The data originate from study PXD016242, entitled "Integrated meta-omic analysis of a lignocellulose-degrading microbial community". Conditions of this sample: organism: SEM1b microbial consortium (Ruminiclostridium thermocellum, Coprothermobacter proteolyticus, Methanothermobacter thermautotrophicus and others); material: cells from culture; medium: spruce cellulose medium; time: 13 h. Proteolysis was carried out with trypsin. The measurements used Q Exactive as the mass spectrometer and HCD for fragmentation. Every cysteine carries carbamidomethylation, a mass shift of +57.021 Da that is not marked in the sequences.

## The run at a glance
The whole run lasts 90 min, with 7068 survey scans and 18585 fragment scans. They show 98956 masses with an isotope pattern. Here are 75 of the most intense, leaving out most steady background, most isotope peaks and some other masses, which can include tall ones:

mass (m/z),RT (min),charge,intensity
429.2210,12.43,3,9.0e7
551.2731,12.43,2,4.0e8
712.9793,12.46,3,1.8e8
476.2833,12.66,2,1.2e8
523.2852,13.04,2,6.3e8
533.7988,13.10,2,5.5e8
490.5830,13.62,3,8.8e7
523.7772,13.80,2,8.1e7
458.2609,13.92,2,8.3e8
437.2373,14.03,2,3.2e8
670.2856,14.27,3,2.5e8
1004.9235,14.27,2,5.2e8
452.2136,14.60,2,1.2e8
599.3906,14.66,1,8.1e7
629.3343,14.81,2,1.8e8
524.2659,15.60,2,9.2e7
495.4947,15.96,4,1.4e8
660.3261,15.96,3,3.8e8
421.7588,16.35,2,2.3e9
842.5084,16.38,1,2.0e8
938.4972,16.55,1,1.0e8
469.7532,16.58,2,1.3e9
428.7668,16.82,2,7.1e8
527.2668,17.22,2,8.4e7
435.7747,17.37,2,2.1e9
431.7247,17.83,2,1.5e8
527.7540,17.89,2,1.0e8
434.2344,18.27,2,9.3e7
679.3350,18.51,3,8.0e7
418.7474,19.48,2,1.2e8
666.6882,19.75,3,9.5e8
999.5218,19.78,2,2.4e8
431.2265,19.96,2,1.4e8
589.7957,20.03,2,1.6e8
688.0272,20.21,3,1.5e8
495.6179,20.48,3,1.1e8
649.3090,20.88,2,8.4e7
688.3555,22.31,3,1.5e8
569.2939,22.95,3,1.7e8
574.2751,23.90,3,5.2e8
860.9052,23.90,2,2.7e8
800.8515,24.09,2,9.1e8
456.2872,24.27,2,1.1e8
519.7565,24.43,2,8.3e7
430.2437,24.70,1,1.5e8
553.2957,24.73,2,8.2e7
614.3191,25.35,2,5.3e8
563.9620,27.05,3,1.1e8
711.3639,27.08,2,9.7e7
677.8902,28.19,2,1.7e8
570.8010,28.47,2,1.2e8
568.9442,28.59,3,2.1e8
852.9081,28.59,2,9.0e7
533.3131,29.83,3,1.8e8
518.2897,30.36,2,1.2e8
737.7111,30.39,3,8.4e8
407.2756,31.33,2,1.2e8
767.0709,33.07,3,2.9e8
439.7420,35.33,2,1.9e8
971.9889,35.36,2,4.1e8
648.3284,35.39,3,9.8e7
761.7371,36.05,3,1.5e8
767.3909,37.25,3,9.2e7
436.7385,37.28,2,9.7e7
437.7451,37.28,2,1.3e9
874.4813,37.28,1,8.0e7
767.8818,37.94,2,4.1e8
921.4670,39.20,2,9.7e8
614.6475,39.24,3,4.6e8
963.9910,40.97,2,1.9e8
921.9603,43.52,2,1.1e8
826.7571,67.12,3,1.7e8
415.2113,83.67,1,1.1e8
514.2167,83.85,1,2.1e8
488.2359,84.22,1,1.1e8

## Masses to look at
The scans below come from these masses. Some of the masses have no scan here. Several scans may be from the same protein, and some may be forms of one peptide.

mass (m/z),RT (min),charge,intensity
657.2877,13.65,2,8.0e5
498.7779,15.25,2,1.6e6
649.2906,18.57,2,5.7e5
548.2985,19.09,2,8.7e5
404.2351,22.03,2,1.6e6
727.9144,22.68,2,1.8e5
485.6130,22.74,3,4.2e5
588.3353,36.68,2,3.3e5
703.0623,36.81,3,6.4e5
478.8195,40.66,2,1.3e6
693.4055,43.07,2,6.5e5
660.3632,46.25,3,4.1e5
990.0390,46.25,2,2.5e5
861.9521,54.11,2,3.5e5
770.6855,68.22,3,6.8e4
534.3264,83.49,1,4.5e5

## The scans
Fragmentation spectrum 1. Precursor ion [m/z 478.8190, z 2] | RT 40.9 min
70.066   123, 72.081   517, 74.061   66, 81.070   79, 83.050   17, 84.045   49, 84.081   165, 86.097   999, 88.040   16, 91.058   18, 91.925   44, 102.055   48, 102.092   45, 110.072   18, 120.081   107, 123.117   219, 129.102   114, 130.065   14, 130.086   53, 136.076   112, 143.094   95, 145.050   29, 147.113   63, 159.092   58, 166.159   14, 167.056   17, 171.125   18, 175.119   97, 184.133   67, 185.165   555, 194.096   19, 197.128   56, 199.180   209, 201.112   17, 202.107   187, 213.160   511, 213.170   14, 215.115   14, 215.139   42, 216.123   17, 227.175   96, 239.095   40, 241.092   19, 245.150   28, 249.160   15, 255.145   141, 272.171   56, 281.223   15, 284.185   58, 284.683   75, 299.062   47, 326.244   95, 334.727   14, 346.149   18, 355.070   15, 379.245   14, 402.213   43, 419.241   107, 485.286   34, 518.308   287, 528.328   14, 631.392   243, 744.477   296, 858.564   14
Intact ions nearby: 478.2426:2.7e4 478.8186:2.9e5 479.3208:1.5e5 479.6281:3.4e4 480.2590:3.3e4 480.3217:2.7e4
Assigned peaks:
| m/z | ion |
|---|---|
| 175.119 | y1 +R |
| 272.171 | y2 +P |
| 419.241 | y3 +F |
| 518.308 | y4 +V |
| 631.392 | y5 +I |
| 744.477 | y6 +L |
| 213.160 | b2 +VL |
| 326.244 | b3 +L |
| 255.145 | y2-NH3 |
| 402.213 | y3-NH3 |
| 185.165 | a2 |
| 199.180 | internal LL-CO |
| 227.175 | internal LL |
| 70.066 | P immonium |
| 72.081 | V immonium |
| 86.097 | L/I immonium |
| 120.081 | F immonium |
Suggested sequence: VLLIVFPR [99%]
From: Glycosyltransferase (COPRO5265_0747, B5Y8J8, Coprothermobacter proteolyticus)

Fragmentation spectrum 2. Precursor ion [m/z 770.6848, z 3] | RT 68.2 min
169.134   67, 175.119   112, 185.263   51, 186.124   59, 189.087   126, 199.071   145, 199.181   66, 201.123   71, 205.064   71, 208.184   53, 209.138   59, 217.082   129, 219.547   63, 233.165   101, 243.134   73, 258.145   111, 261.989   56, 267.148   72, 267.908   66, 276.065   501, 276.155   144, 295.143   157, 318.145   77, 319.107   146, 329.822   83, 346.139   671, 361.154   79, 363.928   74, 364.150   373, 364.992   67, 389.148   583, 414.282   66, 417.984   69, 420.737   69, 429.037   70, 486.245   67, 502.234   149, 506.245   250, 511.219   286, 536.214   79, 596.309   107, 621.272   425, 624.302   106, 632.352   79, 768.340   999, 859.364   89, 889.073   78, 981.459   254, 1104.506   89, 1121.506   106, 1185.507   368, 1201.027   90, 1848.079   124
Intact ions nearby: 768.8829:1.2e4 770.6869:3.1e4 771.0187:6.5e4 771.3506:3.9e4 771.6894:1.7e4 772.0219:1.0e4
Assigned peaks:
| m/z | ion |
|---|---|
| 276.155 | y2 +EK |
| 506.245 | y4 +TE |
| 621.272 | y5 +D |
| 768.340 | y6 +F |
| 981.459 | y8 +NV |
| 1185.507 | y10 +GM(+15.99) |
| 217.082 | b2 +DT |
| 364.150 | b3 +F |
| 511.219 | b4 +F |
| 624.302 | b5 +I |
| 258.145 | y2-H2O |
| 1121.506 | y10-CH4SO |
| 199.071 | b2-H2O |
| 346.139 | b3-H2O |
| 189.087 | a2 |
| 596.309 | a5 |
| 205.064 | internal GM(+15.99) |
| 267.148 | internal FF-CO |
| 276.065 | internal CD |
| 295.143 | internal FF |
| 318.145 | internal IGM(+15.99) |
| 319.107 | internal GM(+15.99)N |
| 361.154 | internal M(+15.99)NV |
| 389.148 | internal ICD |
| 502.234 | internal ICDL |
| 536.214 | internal FICD |
Suggested sequence: DTFFICDLIGM(+15.99)NVFDTEEK [99%]
From: Ribosome maturation factor RimM (rimM, A3DDH3, Acetivibrio thermocellus)

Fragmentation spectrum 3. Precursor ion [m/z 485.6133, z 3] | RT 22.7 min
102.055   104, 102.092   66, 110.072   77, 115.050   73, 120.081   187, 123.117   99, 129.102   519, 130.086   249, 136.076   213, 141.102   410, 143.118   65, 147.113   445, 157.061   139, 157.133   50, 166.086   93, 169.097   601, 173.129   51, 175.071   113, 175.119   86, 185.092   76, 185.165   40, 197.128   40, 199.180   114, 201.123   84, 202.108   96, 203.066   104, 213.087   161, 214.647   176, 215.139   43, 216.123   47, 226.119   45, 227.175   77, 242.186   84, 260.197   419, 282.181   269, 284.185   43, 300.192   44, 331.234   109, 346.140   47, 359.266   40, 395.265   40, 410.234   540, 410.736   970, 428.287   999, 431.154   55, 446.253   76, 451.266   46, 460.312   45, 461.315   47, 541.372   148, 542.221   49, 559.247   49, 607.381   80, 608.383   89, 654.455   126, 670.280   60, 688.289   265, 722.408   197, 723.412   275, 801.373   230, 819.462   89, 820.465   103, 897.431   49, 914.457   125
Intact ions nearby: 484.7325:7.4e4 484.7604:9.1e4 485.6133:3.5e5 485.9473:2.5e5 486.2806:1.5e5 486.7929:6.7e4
Assigned peaks:
| m/z | ion |
|---|---|
| 147.113 | y1 +K |
| 260.197 | y2 +L |
| 331.234 | y3 +A |
| 428.287 | y4 +P |
| 214.647 | y4^2 |
| 541.372 | y5 +I |
| 654.455 | y6 +L |
| 203.066 | b2 +SD |
| 431.154 | b4 +NN |
| 559.247 | b5 +K |
| 688.289 | b6 +E |
| 801.373 | b7 +I |
| 914.457 | b8 +L |
| 129.102 | y1-H2O |
| 130.086 | y1-NH3 |
| 242.186 | y2-H2O |
| 542.221 | b5-NH3 |
| 670.280 | b6-H2O |
| 897.431 | b8-NH3 |
| 175.071 | a2 |
| 282.181 | internal IPA |
| 395.265 | internal LIPA |
| 102.055 | E immonium |
Suggested sequence: SDNNKEILIPALK [99%]
From: Ribosome maturation factor RimM (rimM, A3DDH3, Acetivibrio thermocellus)

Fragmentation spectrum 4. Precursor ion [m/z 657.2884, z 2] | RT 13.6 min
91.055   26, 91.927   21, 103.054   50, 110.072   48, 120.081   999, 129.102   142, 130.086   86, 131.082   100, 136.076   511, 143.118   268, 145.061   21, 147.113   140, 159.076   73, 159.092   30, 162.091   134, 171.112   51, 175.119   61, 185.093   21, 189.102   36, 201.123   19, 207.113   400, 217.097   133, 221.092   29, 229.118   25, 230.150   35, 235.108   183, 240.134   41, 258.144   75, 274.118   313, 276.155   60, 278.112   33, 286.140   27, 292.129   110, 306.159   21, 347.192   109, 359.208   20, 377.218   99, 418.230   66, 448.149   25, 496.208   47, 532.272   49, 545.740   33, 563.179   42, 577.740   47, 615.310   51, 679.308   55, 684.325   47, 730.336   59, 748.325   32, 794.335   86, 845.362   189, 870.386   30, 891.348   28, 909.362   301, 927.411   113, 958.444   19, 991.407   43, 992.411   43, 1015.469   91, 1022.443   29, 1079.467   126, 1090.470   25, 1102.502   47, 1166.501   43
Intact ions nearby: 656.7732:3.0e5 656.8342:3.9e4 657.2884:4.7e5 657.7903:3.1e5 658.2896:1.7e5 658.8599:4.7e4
Assigned peaks:
| m/z | ion |
|---|---|
| 147.113 | y1 +K |
| 276.155 | y2 +E |
| 347.192 | y3 +A |
| 418.230 | y4 +A |
| 532.272 | y5 +N |
| 679.308 | y6 +M(+15.99) |
| 794.335 | y7 +D |
| 909.362 | y8 +D |
| 1022.443 | y9 +I |
| 1079.467 | y10 +G |
| 1166.501 | y11 +S |
| 235.108 | b2 +FS |
| 292.129 | b3 +G |
| 129.102 | y1-H2O |
| 130.086 | y1-NH3 |
| 258.144 | y2-H2O |
| 615.310 | y6-CH4SO |
| 730.336 | y7-CH4SO |
| 845.362 | y8-CH4SO |
| 891.348 | y8-H2O |
| 958.444 | y9-CH4SO |
| 1015.469 | y10-CH4SO |
| 1102.502 | y11-CH4SO |
| 217.097 | b2-H2O |
| 274.118 | b3-H2O |
| 207.113 | a2 |
| 143.118 | internal GI-CO |
| 145.061 | internal SG |
| 171.112 | internal GI |
| 201.123 | internal ID-CO |
| 229.118 | internal ID |
| 286.140 | internal GID |
| 448.149 | internal DM(+15.99)NA |
| 120.081 | F immonium |
Suggested sequence: FSGIDDM(+15.99)NAAEK [99%]
From: Ribosome maturation factor RimM (rimM, A3DDH3, Acetivibrio thermocellus)

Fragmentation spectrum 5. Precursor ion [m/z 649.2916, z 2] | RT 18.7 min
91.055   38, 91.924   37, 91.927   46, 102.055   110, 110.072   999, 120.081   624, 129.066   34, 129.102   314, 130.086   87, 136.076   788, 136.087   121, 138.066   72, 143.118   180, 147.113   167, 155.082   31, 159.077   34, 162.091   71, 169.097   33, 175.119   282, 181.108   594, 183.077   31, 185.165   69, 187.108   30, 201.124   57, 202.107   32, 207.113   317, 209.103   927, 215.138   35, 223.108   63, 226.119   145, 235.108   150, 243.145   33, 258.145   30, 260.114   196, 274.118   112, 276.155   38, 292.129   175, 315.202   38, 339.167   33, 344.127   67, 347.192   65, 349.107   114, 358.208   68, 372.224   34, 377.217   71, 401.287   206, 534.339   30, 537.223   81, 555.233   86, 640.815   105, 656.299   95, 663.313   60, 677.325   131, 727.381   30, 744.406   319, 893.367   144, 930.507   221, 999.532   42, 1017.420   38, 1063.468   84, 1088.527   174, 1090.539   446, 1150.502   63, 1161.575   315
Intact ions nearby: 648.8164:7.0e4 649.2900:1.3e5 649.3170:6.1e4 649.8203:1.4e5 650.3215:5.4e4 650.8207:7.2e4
Compared with scan 4, this peptide measures about 15.99 Da lighter. Recurring here: scan 4's b2, b3, y1, y2 and y3. Shifted by that mass: scan 4's y6 to 663.313, y8 to 893.367, y10 to 1063.468, y11 to 1150.502.
Assigned peaks:
| m/z | ion |
|---|---|
| 147.113 | y1 +K |
| 276.155 | y2 +E |
| 347.192 | y3 +A |
| 663.313 | y6 +MNA |
| 893.367 | y8 +DD |
| 1063.468 | y10 +GI |
| 1150.502 | y11 +S |
| 235.108 | b2 +FS |
| 292.129 | b3 +G |
| 129.102 | y1-H2O |
| 130.086 | y1-NH3 |
| 258.145 | y2-H2O |
| 274.118 | b3-H2O |
| 207.113 | a2 |
| 102.055 | E immonium |
| 120.081 | F immonium |
Suggested sequence: FSGIDDMNAAEK [99%]
From: Ribosome maturation factor RimM (rimM, A3DDH3, Acetivibrio thermocellus)

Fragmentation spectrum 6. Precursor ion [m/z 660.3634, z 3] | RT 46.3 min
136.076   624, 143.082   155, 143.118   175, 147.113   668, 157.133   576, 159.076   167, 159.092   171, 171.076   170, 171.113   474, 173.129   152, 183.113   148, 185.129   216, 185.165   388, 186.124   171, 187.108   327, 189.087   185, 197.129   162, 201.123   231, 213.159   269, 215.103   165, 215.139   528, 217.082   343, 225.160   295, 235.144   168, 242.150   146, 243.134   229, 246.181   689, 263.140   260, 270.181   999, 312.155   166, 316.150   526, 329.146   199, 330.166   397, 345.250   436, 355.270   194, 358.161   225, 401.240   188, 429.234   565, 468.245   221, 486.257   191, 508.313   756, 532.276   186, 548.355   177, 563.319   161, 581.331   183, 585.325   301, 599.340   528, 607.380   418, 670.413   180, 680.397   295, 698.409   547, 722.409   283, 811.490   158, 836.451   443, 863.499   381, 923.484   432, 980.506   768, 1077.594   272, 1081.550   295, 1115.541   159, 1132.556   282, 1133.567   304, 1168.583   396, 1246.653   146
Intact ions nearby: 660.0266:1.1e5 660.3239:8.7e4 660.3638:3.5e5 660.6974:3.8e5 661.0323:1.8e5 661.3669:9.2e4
Assigned peaks:
| m/z | ion |
|---|---|
| 147.113 | y1 +K |
| 246.181 | y2 +V |
| 345.250 | y3 +V |
| 173.129 | y3^2 |
| 508.313 | y4 +Y |
| 607.380 | y5 +V |
| 722.409 | y6 +D |
| 836.451 | y7 +N |
| 923.484 | y8 +S |
| 980.506 | y9 +G |
| 1081.550 | y10 +T |
| 1168.583 | y11 +S |
| 171.113 | b2 +LG |
| 270.181 | b3 +V |
| 599.340 | b6 +LTD |
| 698.409 | b7 +V |
| 811.490 | b8 +L |
| 532.276 | y10-H2O^2 |
| 581.331 | b6-H2O |
| 680.397 | b7-H2O |
| 143.118 | a2 |
| 670.413 | a7 |
| 159.076 | internal TG |
| 171.076 | internal ST-H2O |
| 183.113 | internal LS-H2O |
| 185.165 | internal VL-CO |
| 187.108 | internal DV-CO |
| 189.087 | internal ST |
| 197.129 | internal LT-H2O |
| 201.123 | internal LS |
| 213.159 | internal VL |
| 215.103 | internal DV |
| 215.139 | internal LT |
| 217.082 | internal TD |
| 235.144 | internal VY-CO |
| 263.140 | internal VY |
| 312.155 | internal LTD-H2O |
| 316.150 | internal TDV |
| 329.146 | internal NDV |
| 330.166 | internal LTD |
| 401.240 | internal VLST |
| 429.234 | internal VLTD |
| 136.076 | Y immonium |
Suggested sequence: LGVLTDVLSTGSNDVYVVK [99%]
From: Ribosome maturation factor RimM (rimM, A3DDH3, Acetivibrio thermocellus)

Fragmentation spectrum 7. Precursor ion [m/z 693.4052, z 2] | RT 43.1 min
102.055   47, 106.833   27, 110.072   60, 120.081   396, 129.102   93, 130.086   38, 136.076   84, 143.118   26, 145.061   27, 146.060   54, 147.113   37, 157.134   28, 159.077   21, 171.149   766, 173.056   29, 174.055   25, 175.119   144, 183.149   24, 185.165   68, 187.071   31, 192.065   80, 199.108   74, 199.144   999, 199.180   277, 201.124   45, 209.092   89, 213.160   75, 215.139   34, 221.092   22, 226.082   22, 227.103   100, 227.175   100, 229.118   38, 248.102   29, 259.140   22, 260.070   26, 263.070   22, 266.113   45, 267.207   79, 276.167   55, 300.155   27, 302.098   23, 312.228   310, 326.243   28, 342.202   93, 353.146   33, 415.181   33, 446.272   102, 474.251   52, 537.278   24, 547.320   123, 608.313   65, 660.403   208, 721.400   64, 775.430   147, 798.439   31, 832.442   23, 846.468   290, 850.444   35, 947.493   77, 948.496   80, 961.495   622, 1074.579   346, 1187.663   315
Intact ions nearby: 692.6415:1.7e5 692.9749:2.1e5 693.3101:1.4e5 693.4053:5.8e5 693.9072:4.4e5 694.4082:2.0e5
Assigned peaks:
| m/z | ion |
|---|---|
| 175.119 | y1 +R |
| 276.167 | y2 +T |
| 446.272 | y4 +GL |
| 547.320 | y5 +T |
| 660.403 | y6 +L |
| 775.430 | y7 +D |
| 846.468 | y8 +A |
| 961.495 | y9 +D |
| 1074.579 | y10 +L |
| 1187.663 | y11 +L |
| 199.144 | b2 +VV |
| 312.228 | b3 +L |
| 259.140 | y2-NH3 |
| 171.149 | a2 |
| 159.077 | internal TG |
| 185.165 | internal VL-CO |
| 187.071 | internal DA |
| 199.180 | internal LL-CO |
| 201.124 | internal LD-CO |
| 213.160 | internal VL |
| 215.139 | internal LT |
| 227.175 | internal LL |
| 229.118 | internal LD |
| 300.155 | internal LDA |
| 302.098 | internal DAD |
| 326.243 | internal VLL |
| 342.202 | internal LLD |
| 415.181 | internal LDAD |
Suggested sequence: VVLLDADLTGLTR [99%]
From: Glycosyltransferase (COPRO5265_0747, B5Y8J8, Coprothermobacter proteolyticus)

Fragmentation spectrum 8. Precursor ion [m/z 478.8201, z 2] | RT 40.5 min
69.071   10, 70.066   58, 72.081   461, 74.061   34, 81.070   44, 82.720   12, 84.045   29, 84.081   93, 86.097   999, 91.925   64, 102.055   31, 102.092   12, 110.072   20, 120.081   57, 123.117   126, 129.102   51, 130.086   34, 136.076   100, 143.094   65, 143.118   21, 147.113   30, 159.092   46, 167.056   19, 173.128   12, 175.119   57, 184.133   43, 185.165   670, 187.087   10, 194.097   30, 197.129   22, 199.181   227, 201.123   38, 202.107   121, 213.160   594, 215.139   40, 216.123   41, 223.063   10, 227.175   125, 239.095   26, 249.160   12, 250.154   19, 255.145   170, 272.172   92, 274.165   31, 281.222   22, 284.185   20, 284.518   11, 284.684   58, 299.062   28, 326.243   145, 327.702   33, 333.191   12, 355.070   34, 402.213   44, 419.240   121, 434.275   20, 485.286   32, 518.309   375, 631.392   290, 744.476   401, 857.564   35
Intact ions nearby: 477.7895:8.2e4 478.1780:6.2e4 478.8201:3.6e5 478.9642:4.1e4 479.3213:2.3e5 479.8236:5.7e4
The same precursor as scan 1 and at about the same time. Recurring here: scan 1's b2, b3, y1, y2, y3, y4, y5 and y6.
Assigned peaks:
| m/z | ion |
|---|---|
| 175.119 | y1 +R |
| 272.172 | y2 +P |
| 419.240 | y3 +F |
| 518.309 | y4 +V |
| 631.392 | y5 +I |
| 744.476 | y6 +L |
| 857.564 | y7 +L |
| 213.160 | b2 +VL |
| 326.243 | b3 +L |
| 255.145 | y2-NH3 |
| 402.213 | y3-NH3 |
| 185.165 | a2 |
| 199.181 | internal LL-CO |
| 227.175 | internal LL |
| 70.066 | P immonium |
| 72.081 | V immonium |
| 86.097 | L/I immonium |
| 120.081 | F immonium |
Suggested sequence: VLLIVFPR [99%]
From: Glycosyltransferase (COPRO5265_0747, B5Y8J8, Coprothermobacter proteolyticus)

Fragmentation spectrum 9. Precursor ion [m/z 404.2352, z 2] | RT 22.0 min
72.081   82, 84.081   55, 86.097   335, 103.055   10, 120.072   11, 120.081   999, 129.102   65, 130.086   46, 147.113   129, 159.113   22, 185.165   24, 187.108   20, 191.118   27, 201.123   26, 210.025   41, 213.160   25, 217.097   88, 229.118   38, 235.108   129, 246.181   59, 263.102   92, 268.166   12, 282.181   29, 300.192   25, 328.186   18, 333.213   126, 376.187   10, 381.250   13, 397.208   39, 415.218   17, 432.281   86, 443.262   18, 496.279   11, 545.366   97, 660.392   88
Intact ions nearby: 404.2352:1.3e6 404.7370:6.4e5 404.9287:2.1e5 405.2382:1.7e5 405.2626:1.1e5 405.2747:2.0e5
Assigned peaks:
| m/z | ion |
|---|---|
| 147.113 | y1 +K |
| 246.181 | y2 +V |
| 333.213 | y3 +S |
| 432.281 | y4 +V |
| 545.366 | y5 +I |
| 660.392 | y6 +D |
| 263.102 | b2 +FD |
| 376.187 | b3 +I |
| 129.102 | y1-H2O |
| 130.086 | y1-NH3 |
| 235.108 | a2 |
| 159.113 | internal VS-CO |
| 185.165 | internal IV-CO |
| 187.108 | internal VS |
| 201.123 | internal DI-CO |
| 213.160 | internal IV |
| 229.118 | internal DI |
| 282.181 | internal IVS-H2O |
| 300.192 | internal IVS |
| 328.186 | internal DIV |
| 415.218 | internal DIVS |
| 72.081 | V immonium |
| 84.081 | K-NH3 immonium |
| 86.097 | L/I immonium |
| 120.081 | F immonium |
Suggested sequence: FDIVSVK [99%]
From: Ribosome maturation factor RimM (rimM, A3DDH3, Acetivibrio thermocellus)

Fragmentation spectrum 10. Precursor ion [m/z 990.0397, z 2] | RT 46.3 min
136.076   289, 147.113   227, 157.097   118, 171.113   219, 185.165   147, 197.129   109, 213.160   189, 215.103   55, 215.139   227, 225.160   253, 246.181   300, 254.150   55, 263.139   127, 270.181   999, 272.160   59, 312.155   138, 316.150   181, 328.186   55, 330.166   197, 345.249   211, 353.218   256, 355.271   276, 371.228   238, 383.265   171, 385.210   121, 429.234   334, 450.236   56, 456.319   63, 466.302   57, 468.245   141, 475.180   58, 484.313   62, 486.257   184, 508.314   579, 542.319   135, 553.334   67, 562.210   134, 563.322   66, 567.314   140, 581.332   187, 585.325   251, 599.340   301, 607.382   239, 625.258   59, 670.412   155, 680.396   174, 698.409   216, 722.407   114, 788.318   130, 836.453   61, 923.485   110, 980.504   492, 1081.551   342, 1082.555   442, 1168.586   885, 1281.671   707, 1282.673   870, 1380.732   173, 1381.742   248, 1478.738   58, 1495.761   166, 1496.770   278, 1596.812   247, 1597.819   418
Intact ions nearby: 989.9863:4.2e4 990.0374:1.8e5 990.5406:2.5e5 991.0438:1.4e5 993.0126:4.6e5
Same neutral mass as scan 6, at another charge and at about the same time. Recurring here: scan 6's y4, y5, y6, y7, y8, y9, y10 and y11.
Assigned peaks:
| m/z | ion |
|---|---|
| 147.113 | y1 +K |
| 246.181 | y2 +V |
| 345.249 | y3 +V |
| 508.314 | y4 +Y |
| 607.382 | y5 +V |
| 722.407 | y6 +D |
| 836.453 | y7 +N |
| 923.485 | y8 +S |
| 980.504 | y9 +G |
| 1081.551 | y10 +T |
| 1168.586 | y11 +S |
| 1281.671 | y12 +L |
| 1380.732 | y13 +V |
| 1495.761 | y14 +D |
| 1596.812 | y15 +T |
| 171.113 | b2 +LG |
| 270.181 | b3 +V |
| 383.265 | b4 +L |
| 484.313 | b5 +T |
| 599.340 | b6 +D |
| 698.409 | b7 +V |
| 1478.738 | y14-NH3 |
| 466.302 | b5-H2O |
| 581.332 | b6-H2O |
| 680.396 | b7-H2O |
| 355.271 | a4 |
| 456.319 | a5 |
| 670.412 | a7 |
| 157.097 | internal GV |
| 185.165 | internal VL-CO |
| 197.129 | internal LT-H2O |
| 213.160 | internal VL |
| 215.103 | internal DV |
| 215.139 | internal LT |
| 263.139 | internal VY |
| 312.155 | internal LTD-H2O |
| 316.150 | internal TDV |
| 328.186 | internal DVL |
| 330.166 | internal LTD |
| 371.228 | internal GVLT |
| 429.234 | internal VLTD |
| 136.076 | Y immonium |
| 1082.555 | y10 13C |
| 1282.673 | y12 13C |
| 1381.742 | y13 13C |
| 1496.770 | y14 13C |
| 1597.819 | y15 13C |
Suggested sequence: LGVLTDVLSTGSNDVYVVK [99%]
From: Ribosome maturation factor RimM (rimM, A3DDH3, Acetivibrio thermocellus)

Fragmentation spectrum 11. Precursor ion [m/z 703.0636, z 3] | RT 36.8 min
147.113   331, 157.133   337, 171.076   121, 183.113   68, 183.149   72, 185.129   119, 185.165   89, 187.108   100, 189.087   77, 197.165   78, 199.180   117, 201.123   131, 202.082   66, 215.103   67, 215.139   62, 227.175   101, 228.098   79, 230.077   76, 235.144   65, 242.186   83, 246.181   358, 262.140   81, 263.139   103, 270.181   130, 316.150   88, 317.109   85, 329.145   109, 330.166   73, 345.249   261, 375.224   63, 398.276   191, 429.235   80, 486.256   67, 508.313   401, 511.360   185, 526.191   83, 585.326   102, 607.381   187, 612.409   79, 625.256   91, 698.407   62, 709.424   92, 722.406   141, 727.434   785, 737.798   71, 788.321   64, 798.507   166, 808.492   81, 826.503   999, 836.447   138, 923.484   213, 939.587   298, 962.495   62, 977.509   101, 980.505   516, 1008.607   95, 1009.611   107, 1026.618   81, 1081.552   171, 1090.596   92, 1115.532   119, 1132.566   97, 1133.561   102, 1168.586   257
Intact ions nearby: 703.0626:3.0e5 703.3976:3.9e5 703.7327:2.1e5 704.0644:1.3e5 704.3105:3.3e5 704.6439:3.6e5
Relative to scan 6, this peptide measures about 128.10 Da heavier. Shared peaks include that scan's y4, y5, y6, y7, y8, y9, y10 and y11. Shifted by that mass: scan 6's b3 to 398.276 (b4 here), b6 to 727.434 (b7 here), b7 to 826.503 (b8 here), b8 to 939.587 (b9 here).
Assigned peaks:
| m/z | ion |
|---|---|
| 147.113 | y1 +K |
| 246.181 | y2 +V |
| 345.249 | y3 +V |
| 508.313 | y4 +Y |
| 607.381 | y5 +V |
| 722.406 | y6 +D |
| 836.447 | y7 +N |
| 923.484 | y8 +S |
| 980.505 | y9 +G |
| 1081.552 | y10 +T |
| 1168.586 | y11 +S |
| 242.186 | b2 +KL |
| 398.276 | b4 +GV |
| 511.360 | b5 +L |
| 612.409 | b6 +T |
| 727.434 | b7 +D |
| 826.503 | b8 +V |
| 939.587 | b9 +L |
| 1026.618 | b10 +S |
| 962.495 | y9-H2O |
| 709.424 | b7-H2O |
| 808.492 | b8-H2O |
| 1008.607 | b10-H2O |
| 798.507 | a8 |
| 171.076 | internal ST-H2O |
| 183.113 | internal LS-H2O |
| 187.108 | internal DV-CO |
| 189.087 | internal ST |
| 201.123 | internal LS |
| 202.082 | internal SN |
| 215.103 | internal DV |
| 215.139 | internal LT |
| 230.077 | internal ND |
| 235.144 | internal VY-CO |
| 263.139 | internal VY |
| 270.181 | internal LGV |
| 316.150 | internal TDV |
| 317.109 | internal SND |
| 329.145 | internal NDV |
| 330.166 | internal LTD |
| 429.235 | internal VLTD |
| 1009.611 | b10-H2O 13C |
Suggested sequence: KLGVLTDVLSTGSNDVYVVK [99%]
From: Ribosome maturation factor RimM (rimM, A3DDH3, Acetivibrio thermocellus)

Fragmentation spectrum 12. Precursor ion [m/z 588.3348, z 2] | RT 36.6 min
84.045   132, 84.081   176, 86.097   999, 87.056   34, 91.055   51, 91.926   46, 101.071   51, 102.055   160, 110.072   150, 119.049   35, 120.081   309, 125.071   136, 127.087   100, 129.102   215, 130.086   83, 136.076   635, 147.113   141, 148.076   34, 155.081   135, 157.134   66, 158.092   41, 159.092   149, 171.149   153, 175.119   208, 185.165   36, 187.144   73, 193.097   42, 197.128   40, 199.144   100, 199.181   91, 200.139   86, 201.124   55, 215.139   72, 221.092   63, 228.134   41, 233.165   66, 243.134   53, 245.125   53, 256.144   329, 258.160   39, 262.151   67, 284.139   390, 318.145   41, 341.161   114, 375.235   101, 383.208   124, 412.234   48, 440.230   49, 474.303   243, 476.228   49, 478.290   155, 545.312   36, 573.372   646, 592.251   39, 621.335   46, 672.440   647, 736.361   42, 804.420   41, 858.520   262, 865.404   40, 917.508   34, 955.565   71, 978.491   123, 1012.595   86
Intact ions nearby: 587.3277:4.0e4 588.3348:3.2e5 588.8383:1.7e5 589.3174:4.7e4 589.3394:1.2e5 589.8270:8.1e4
Assigned peaks:
| m/z | ion |
|---|---|
| 175.119 | y1 +R |
| 262.151 | y2 +S |
| 375.235 | y3 +I |
| 474.303 | y4 +V |
| 573.372 | y5 +V |
| 672.440 | y6 +V |
| 858.520 | y7 +W |
| 955.565 | y8 +P |
| 478.290 | y8^2 |
| 1012.595 | y9 +G |
| 221.092 | b2 +YG |
| 318.145 | b3 +P |
| 158.092 | y1-NH3 |
| 245.125 | y2-NH3 |
| 193.097 | a2 |
| 127.087 | internal GP-CO |
| 155.081 | internal GP |
| 171.149 | internal VV-CO |
| 199.144 | internal VV |
| 201.124 | internal IS |
| 256.144 | internal PW-CO |
| 284.139 | internal PW |
| 341.161 | internal GPW |
| 383.208 | internal PWV |
| 440.230 | internal GPWV |
| 86.097 | L/I immonium |
| 136.076 | Y immonium |
| 159.092 | W immonium |
Suggested sequence: YGPWVVVISR [99%]
From: Snare associated golgi protein (COPRO5265_1336, B5YA40, Coprothermobacter proteolyticus)

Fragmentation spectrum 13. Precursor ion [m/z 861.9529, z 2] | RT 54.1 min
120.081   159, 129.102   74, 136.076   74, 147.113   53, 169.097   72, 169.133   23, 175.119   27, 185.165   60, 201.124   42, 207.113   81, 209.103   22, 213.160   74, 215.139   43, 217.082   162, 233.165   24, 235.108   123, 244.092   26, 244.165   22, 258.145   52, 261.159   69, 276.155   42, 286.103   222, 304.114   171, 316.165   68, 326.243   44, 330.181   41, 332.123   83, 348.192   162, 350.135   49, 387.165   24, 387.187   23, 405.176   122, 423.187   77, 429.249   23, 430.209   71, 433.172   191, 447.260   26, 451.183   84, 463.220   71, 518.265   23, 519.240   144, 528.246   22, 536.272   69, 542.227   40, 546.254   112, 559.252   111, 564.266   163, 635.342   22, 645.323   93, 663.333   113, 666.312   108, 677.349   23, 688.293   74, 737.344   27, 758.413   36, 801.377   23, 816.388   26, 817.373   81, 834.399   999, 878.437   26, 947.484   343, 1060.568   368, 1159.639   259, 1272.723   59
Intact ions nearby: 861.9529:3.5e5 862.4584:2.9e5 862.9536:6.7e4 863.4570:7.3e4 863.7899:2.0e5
Assigned peaks:
| m/z | ion |
|---|---|
| 147.113 | y1 +K |
| 276.155 | y2 +E |
| 519.240 | y4 +NE |
| 666.312 | y5 +F |
| 737.344 | y6 +A |
| 834.399 | y7 +P |
| 947.484 | y8 +I |
| 1060.568 | y9 +I |
| 1159.639 | y10 +V |
| 1272.723 | y11 +L |
| 217.082 | b2 +TD |
| 304.114 | b3 +S |
| 451.183 | b4 +F |
| 564.266 | b5 +L |
| 663.333 | b6 +V |
| 129.102 | y1-H2O |
| 258.145 | y2-H2O |
| 387.187 | y3-H2O |
| 816.388 | y7-H2O |
| 817.373 | y7-NH3 |
| 286.103 | b3-H2O |
| 433.172 | b4-H2O |
| 546.254 | b5-H2O |
| 645.323 | b6-H2O |
| 758.413 | b7-H2O |
| 423.187 | a4 |
| 536.272 | a5 |
| 635.342 | a6 |
| 169.097 | internal PA |
| 185.165 | internal LV-CO |
| 207.113 | internal SF-CO |
| 213.160 | internal LV |
| 233.165 | internal FL-CO |
| 235.108 | internal SF |
| 244.092 | internal NE |
| 261.159 | internal FL |
| 316.165 | internal PAF |
| 326.243 | internal LVI |
| 330.181 | internal SFL-H2O |
| 332.123 | internal DSF-H2O |
| 348.192 | internal SFL |
| 350.135 | internal DSF |
| 429.249 | internal IPAF |
| 430.209 | internal PAFN |
| 447.260 | internal SFLV |
| 463.220 | internal DSFL |
| 559.252 | internal PAFNE |
| 688.293 | internal PAFNEE |
| 120.081 | F immonium |
Suggested sequence: TDSFLVIIPAFNEEK [99%]
From: Glycosyltransferase (COPRO5265_0747, B5Y8J8, Coprothermobacter proteolyticus)

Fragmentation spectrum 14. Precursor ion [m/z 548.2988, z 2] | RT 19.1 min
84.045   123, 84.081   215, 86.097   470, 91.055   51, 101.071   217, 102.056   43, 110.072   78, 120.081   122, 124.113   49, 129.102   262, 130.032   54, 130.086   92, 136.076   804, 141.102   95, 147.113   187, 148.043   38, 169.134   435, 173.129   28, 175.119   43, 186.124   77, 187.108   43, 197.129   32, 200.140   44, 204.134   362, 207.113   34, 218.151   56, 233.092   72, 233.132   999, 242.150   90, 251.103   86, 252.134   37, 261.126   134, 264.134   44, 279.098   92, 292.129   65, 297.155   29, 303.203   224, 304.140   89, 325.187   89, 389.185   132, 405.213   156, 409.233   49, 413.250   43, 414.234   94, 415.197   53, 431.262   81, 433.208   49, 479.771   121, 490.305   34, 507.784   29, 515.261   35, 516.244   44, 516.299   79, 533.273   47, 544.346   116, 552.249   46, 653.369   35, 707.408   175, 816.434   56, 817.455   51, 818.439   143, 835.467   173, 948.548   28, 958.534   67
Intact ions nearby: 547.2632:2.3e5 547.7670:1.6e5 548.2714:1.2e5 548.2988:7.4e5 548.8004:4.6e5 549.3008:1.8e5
Assigned peaks:
| m/z | ion |
|---|---|
| 147.113 | y1 +K |
| 204.134 | y2 +G |
| 303.203 | y3 +V |
| 431.262 | y4 +Q |
| 544.346 | y5 +L |
| 707.408 | y6 +Y |
| 835.467 | y7 +Q |
| 948.548 | y8 +I |
| 261.126 | b2 +M(+15.99)I |
| 389.185 | b3 +Q |
| 552.249 | b4 +Y |
| 129.102 | y1-H2O |
| 130.086 | y1-NH3 |
| 186.124 | y2-H2O |
| 187.108 | y2-NH3 |
| 413.250 | y4-H2O |
| 414.234 | y4-NH3 |
| 818.439 | y7-NH3 |
| 197.129 | b2-CH4SO |
| 325.187 | b3-CH4SO |
| 233.132 | a2 |
| 516.299 | p-CH4SO^2 |
| 242.150 | internal IQ |
| 264.134 | internal QY-CO |
| 292.129 | internal QY |
| 405.213 | internal IQY |
| 533.273 | internal QYLQ |
| 84.045 | Q-NH3 immonium |
| 84.081 | K-NH3 immonium |
| 86.097 | L/I immonium |
| 101.071 | Q immonium |
| 136.076 | Y immonium |
Suggested sequence: M(+15.99)IQYLQVGK [99%]
From: Ribosome maturation factor RimM (rimM, A3DDH3, Acetivibrio thermocellus)

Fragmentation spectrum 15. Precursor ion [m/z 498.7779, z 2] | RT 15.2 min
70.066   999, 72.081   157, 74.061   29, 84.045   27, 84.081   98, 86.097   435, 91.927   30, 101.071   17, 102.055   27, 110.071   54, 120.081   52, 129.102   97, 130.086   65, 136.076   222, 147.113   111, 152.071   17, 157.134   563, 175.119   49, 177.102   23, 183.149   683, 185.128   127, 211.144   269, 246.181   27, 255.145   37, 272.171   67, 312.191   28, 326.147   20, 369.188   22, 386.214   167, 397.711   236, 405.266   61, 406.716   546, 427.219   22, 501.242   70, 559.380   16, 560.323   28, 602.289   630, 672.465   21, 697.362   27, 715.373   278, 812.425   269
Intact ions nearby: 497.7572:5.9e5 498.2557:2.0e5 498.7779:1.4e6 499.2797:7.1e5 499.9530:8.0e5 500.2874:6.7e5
Assigned peaks:
| m/z | ion |
|---|---|
| 175.119 | y1 +R |
| 272.171 | y2 +P |
| 386.214 | y3 +N |
| 501.242 | y4 +D |
| 602.289 | y5 +T |
| 715.373 | y6 +L |
| 812.425 | y7 +P |
| 406.716 | y7^2 |
| 185.128 | b2 +AI |
| 255.145 | y2-NH3 |
| 369.188 | y3-NH3 |
| 697.362 | y6-H2O |
| 397.711 | y7-H2O^2 |
| 157.134 | a2 |
| 183.149 | internal IP-CO |
| 211.144 | internal IP |
| 312.191 | internal PLT |
| 427.219 | internal PLTD |
| 70.066 | P immonium |
| 74.061 | T immonium |
| 86.097 | L/I immonium |
Suggested sequence: AIPLTDNPR [99%]
From: Ribosome maturation factor RimM (rimM, A3DDH3, Acetivibrio thermocellus)

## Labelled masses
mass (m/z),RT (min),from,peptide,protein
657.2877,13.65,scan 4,FSGIDDM(+15.99)NAAEK,rimM
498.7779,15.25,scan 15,AIPLTDNPR,rimM
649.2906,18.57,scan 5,FSGIDDMNAAEK,rimM
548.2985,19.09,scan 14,M(+15.99)IQYLQVGK,rimM
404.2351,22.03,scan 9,FDIVSVK,rimM
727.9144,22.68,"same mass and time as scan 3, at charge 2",SDNNKEILIPALK,rimM
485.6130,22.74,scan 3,SDNNKEILIPALK,rimM
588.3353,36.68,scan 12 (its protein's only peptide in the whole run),YGPWVVVISR,Snare associated golgi protein (B5YA40) (rests on one peptide)
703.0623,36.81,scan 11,KLGVLTDVLSTGSNDVYVVK,rimM
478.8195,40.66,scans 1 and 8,VLLIVFPR,Glycosyltransferase (B5Y8J8)
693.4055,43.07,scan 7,VVLLDADLTGLTR,Glycosyltransferase (B5Y8J8)
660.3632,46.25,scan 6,LGVLTDVLSTGSNDVYVVK,rimM
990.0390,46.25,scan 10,LGVLTDVLSTGSNDVYVVK,rimM
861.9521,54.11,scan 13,TDSFLVIIPAFNEEK,Glycosyltransferase (B5Y8J8)
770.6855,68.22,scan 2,DTFFICDLIGM(+15.99)NVFDTEEK,rimM
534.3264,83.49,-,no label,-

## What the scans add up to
- Scans 1, 7, 8 and 13: 3 peptides of Glycosyltransferase (COPRO5265_0747, B5Y8J8, Coprothermobacter proteolyticus). These scans cover residues 3-17, 53-60 and 79-91 of its 212 residues.
- Scans 2, 3, 4, 5, 6, 9, 10, 11, 14 and 15: 8 peptides of Ribosome maturation factor RimM (rimM, A3DDH3, Acetivibrio thermocellus). These scans cover residues 1-9, 22-30, 51-57, 67-78 and 97-148 of its 174 residues.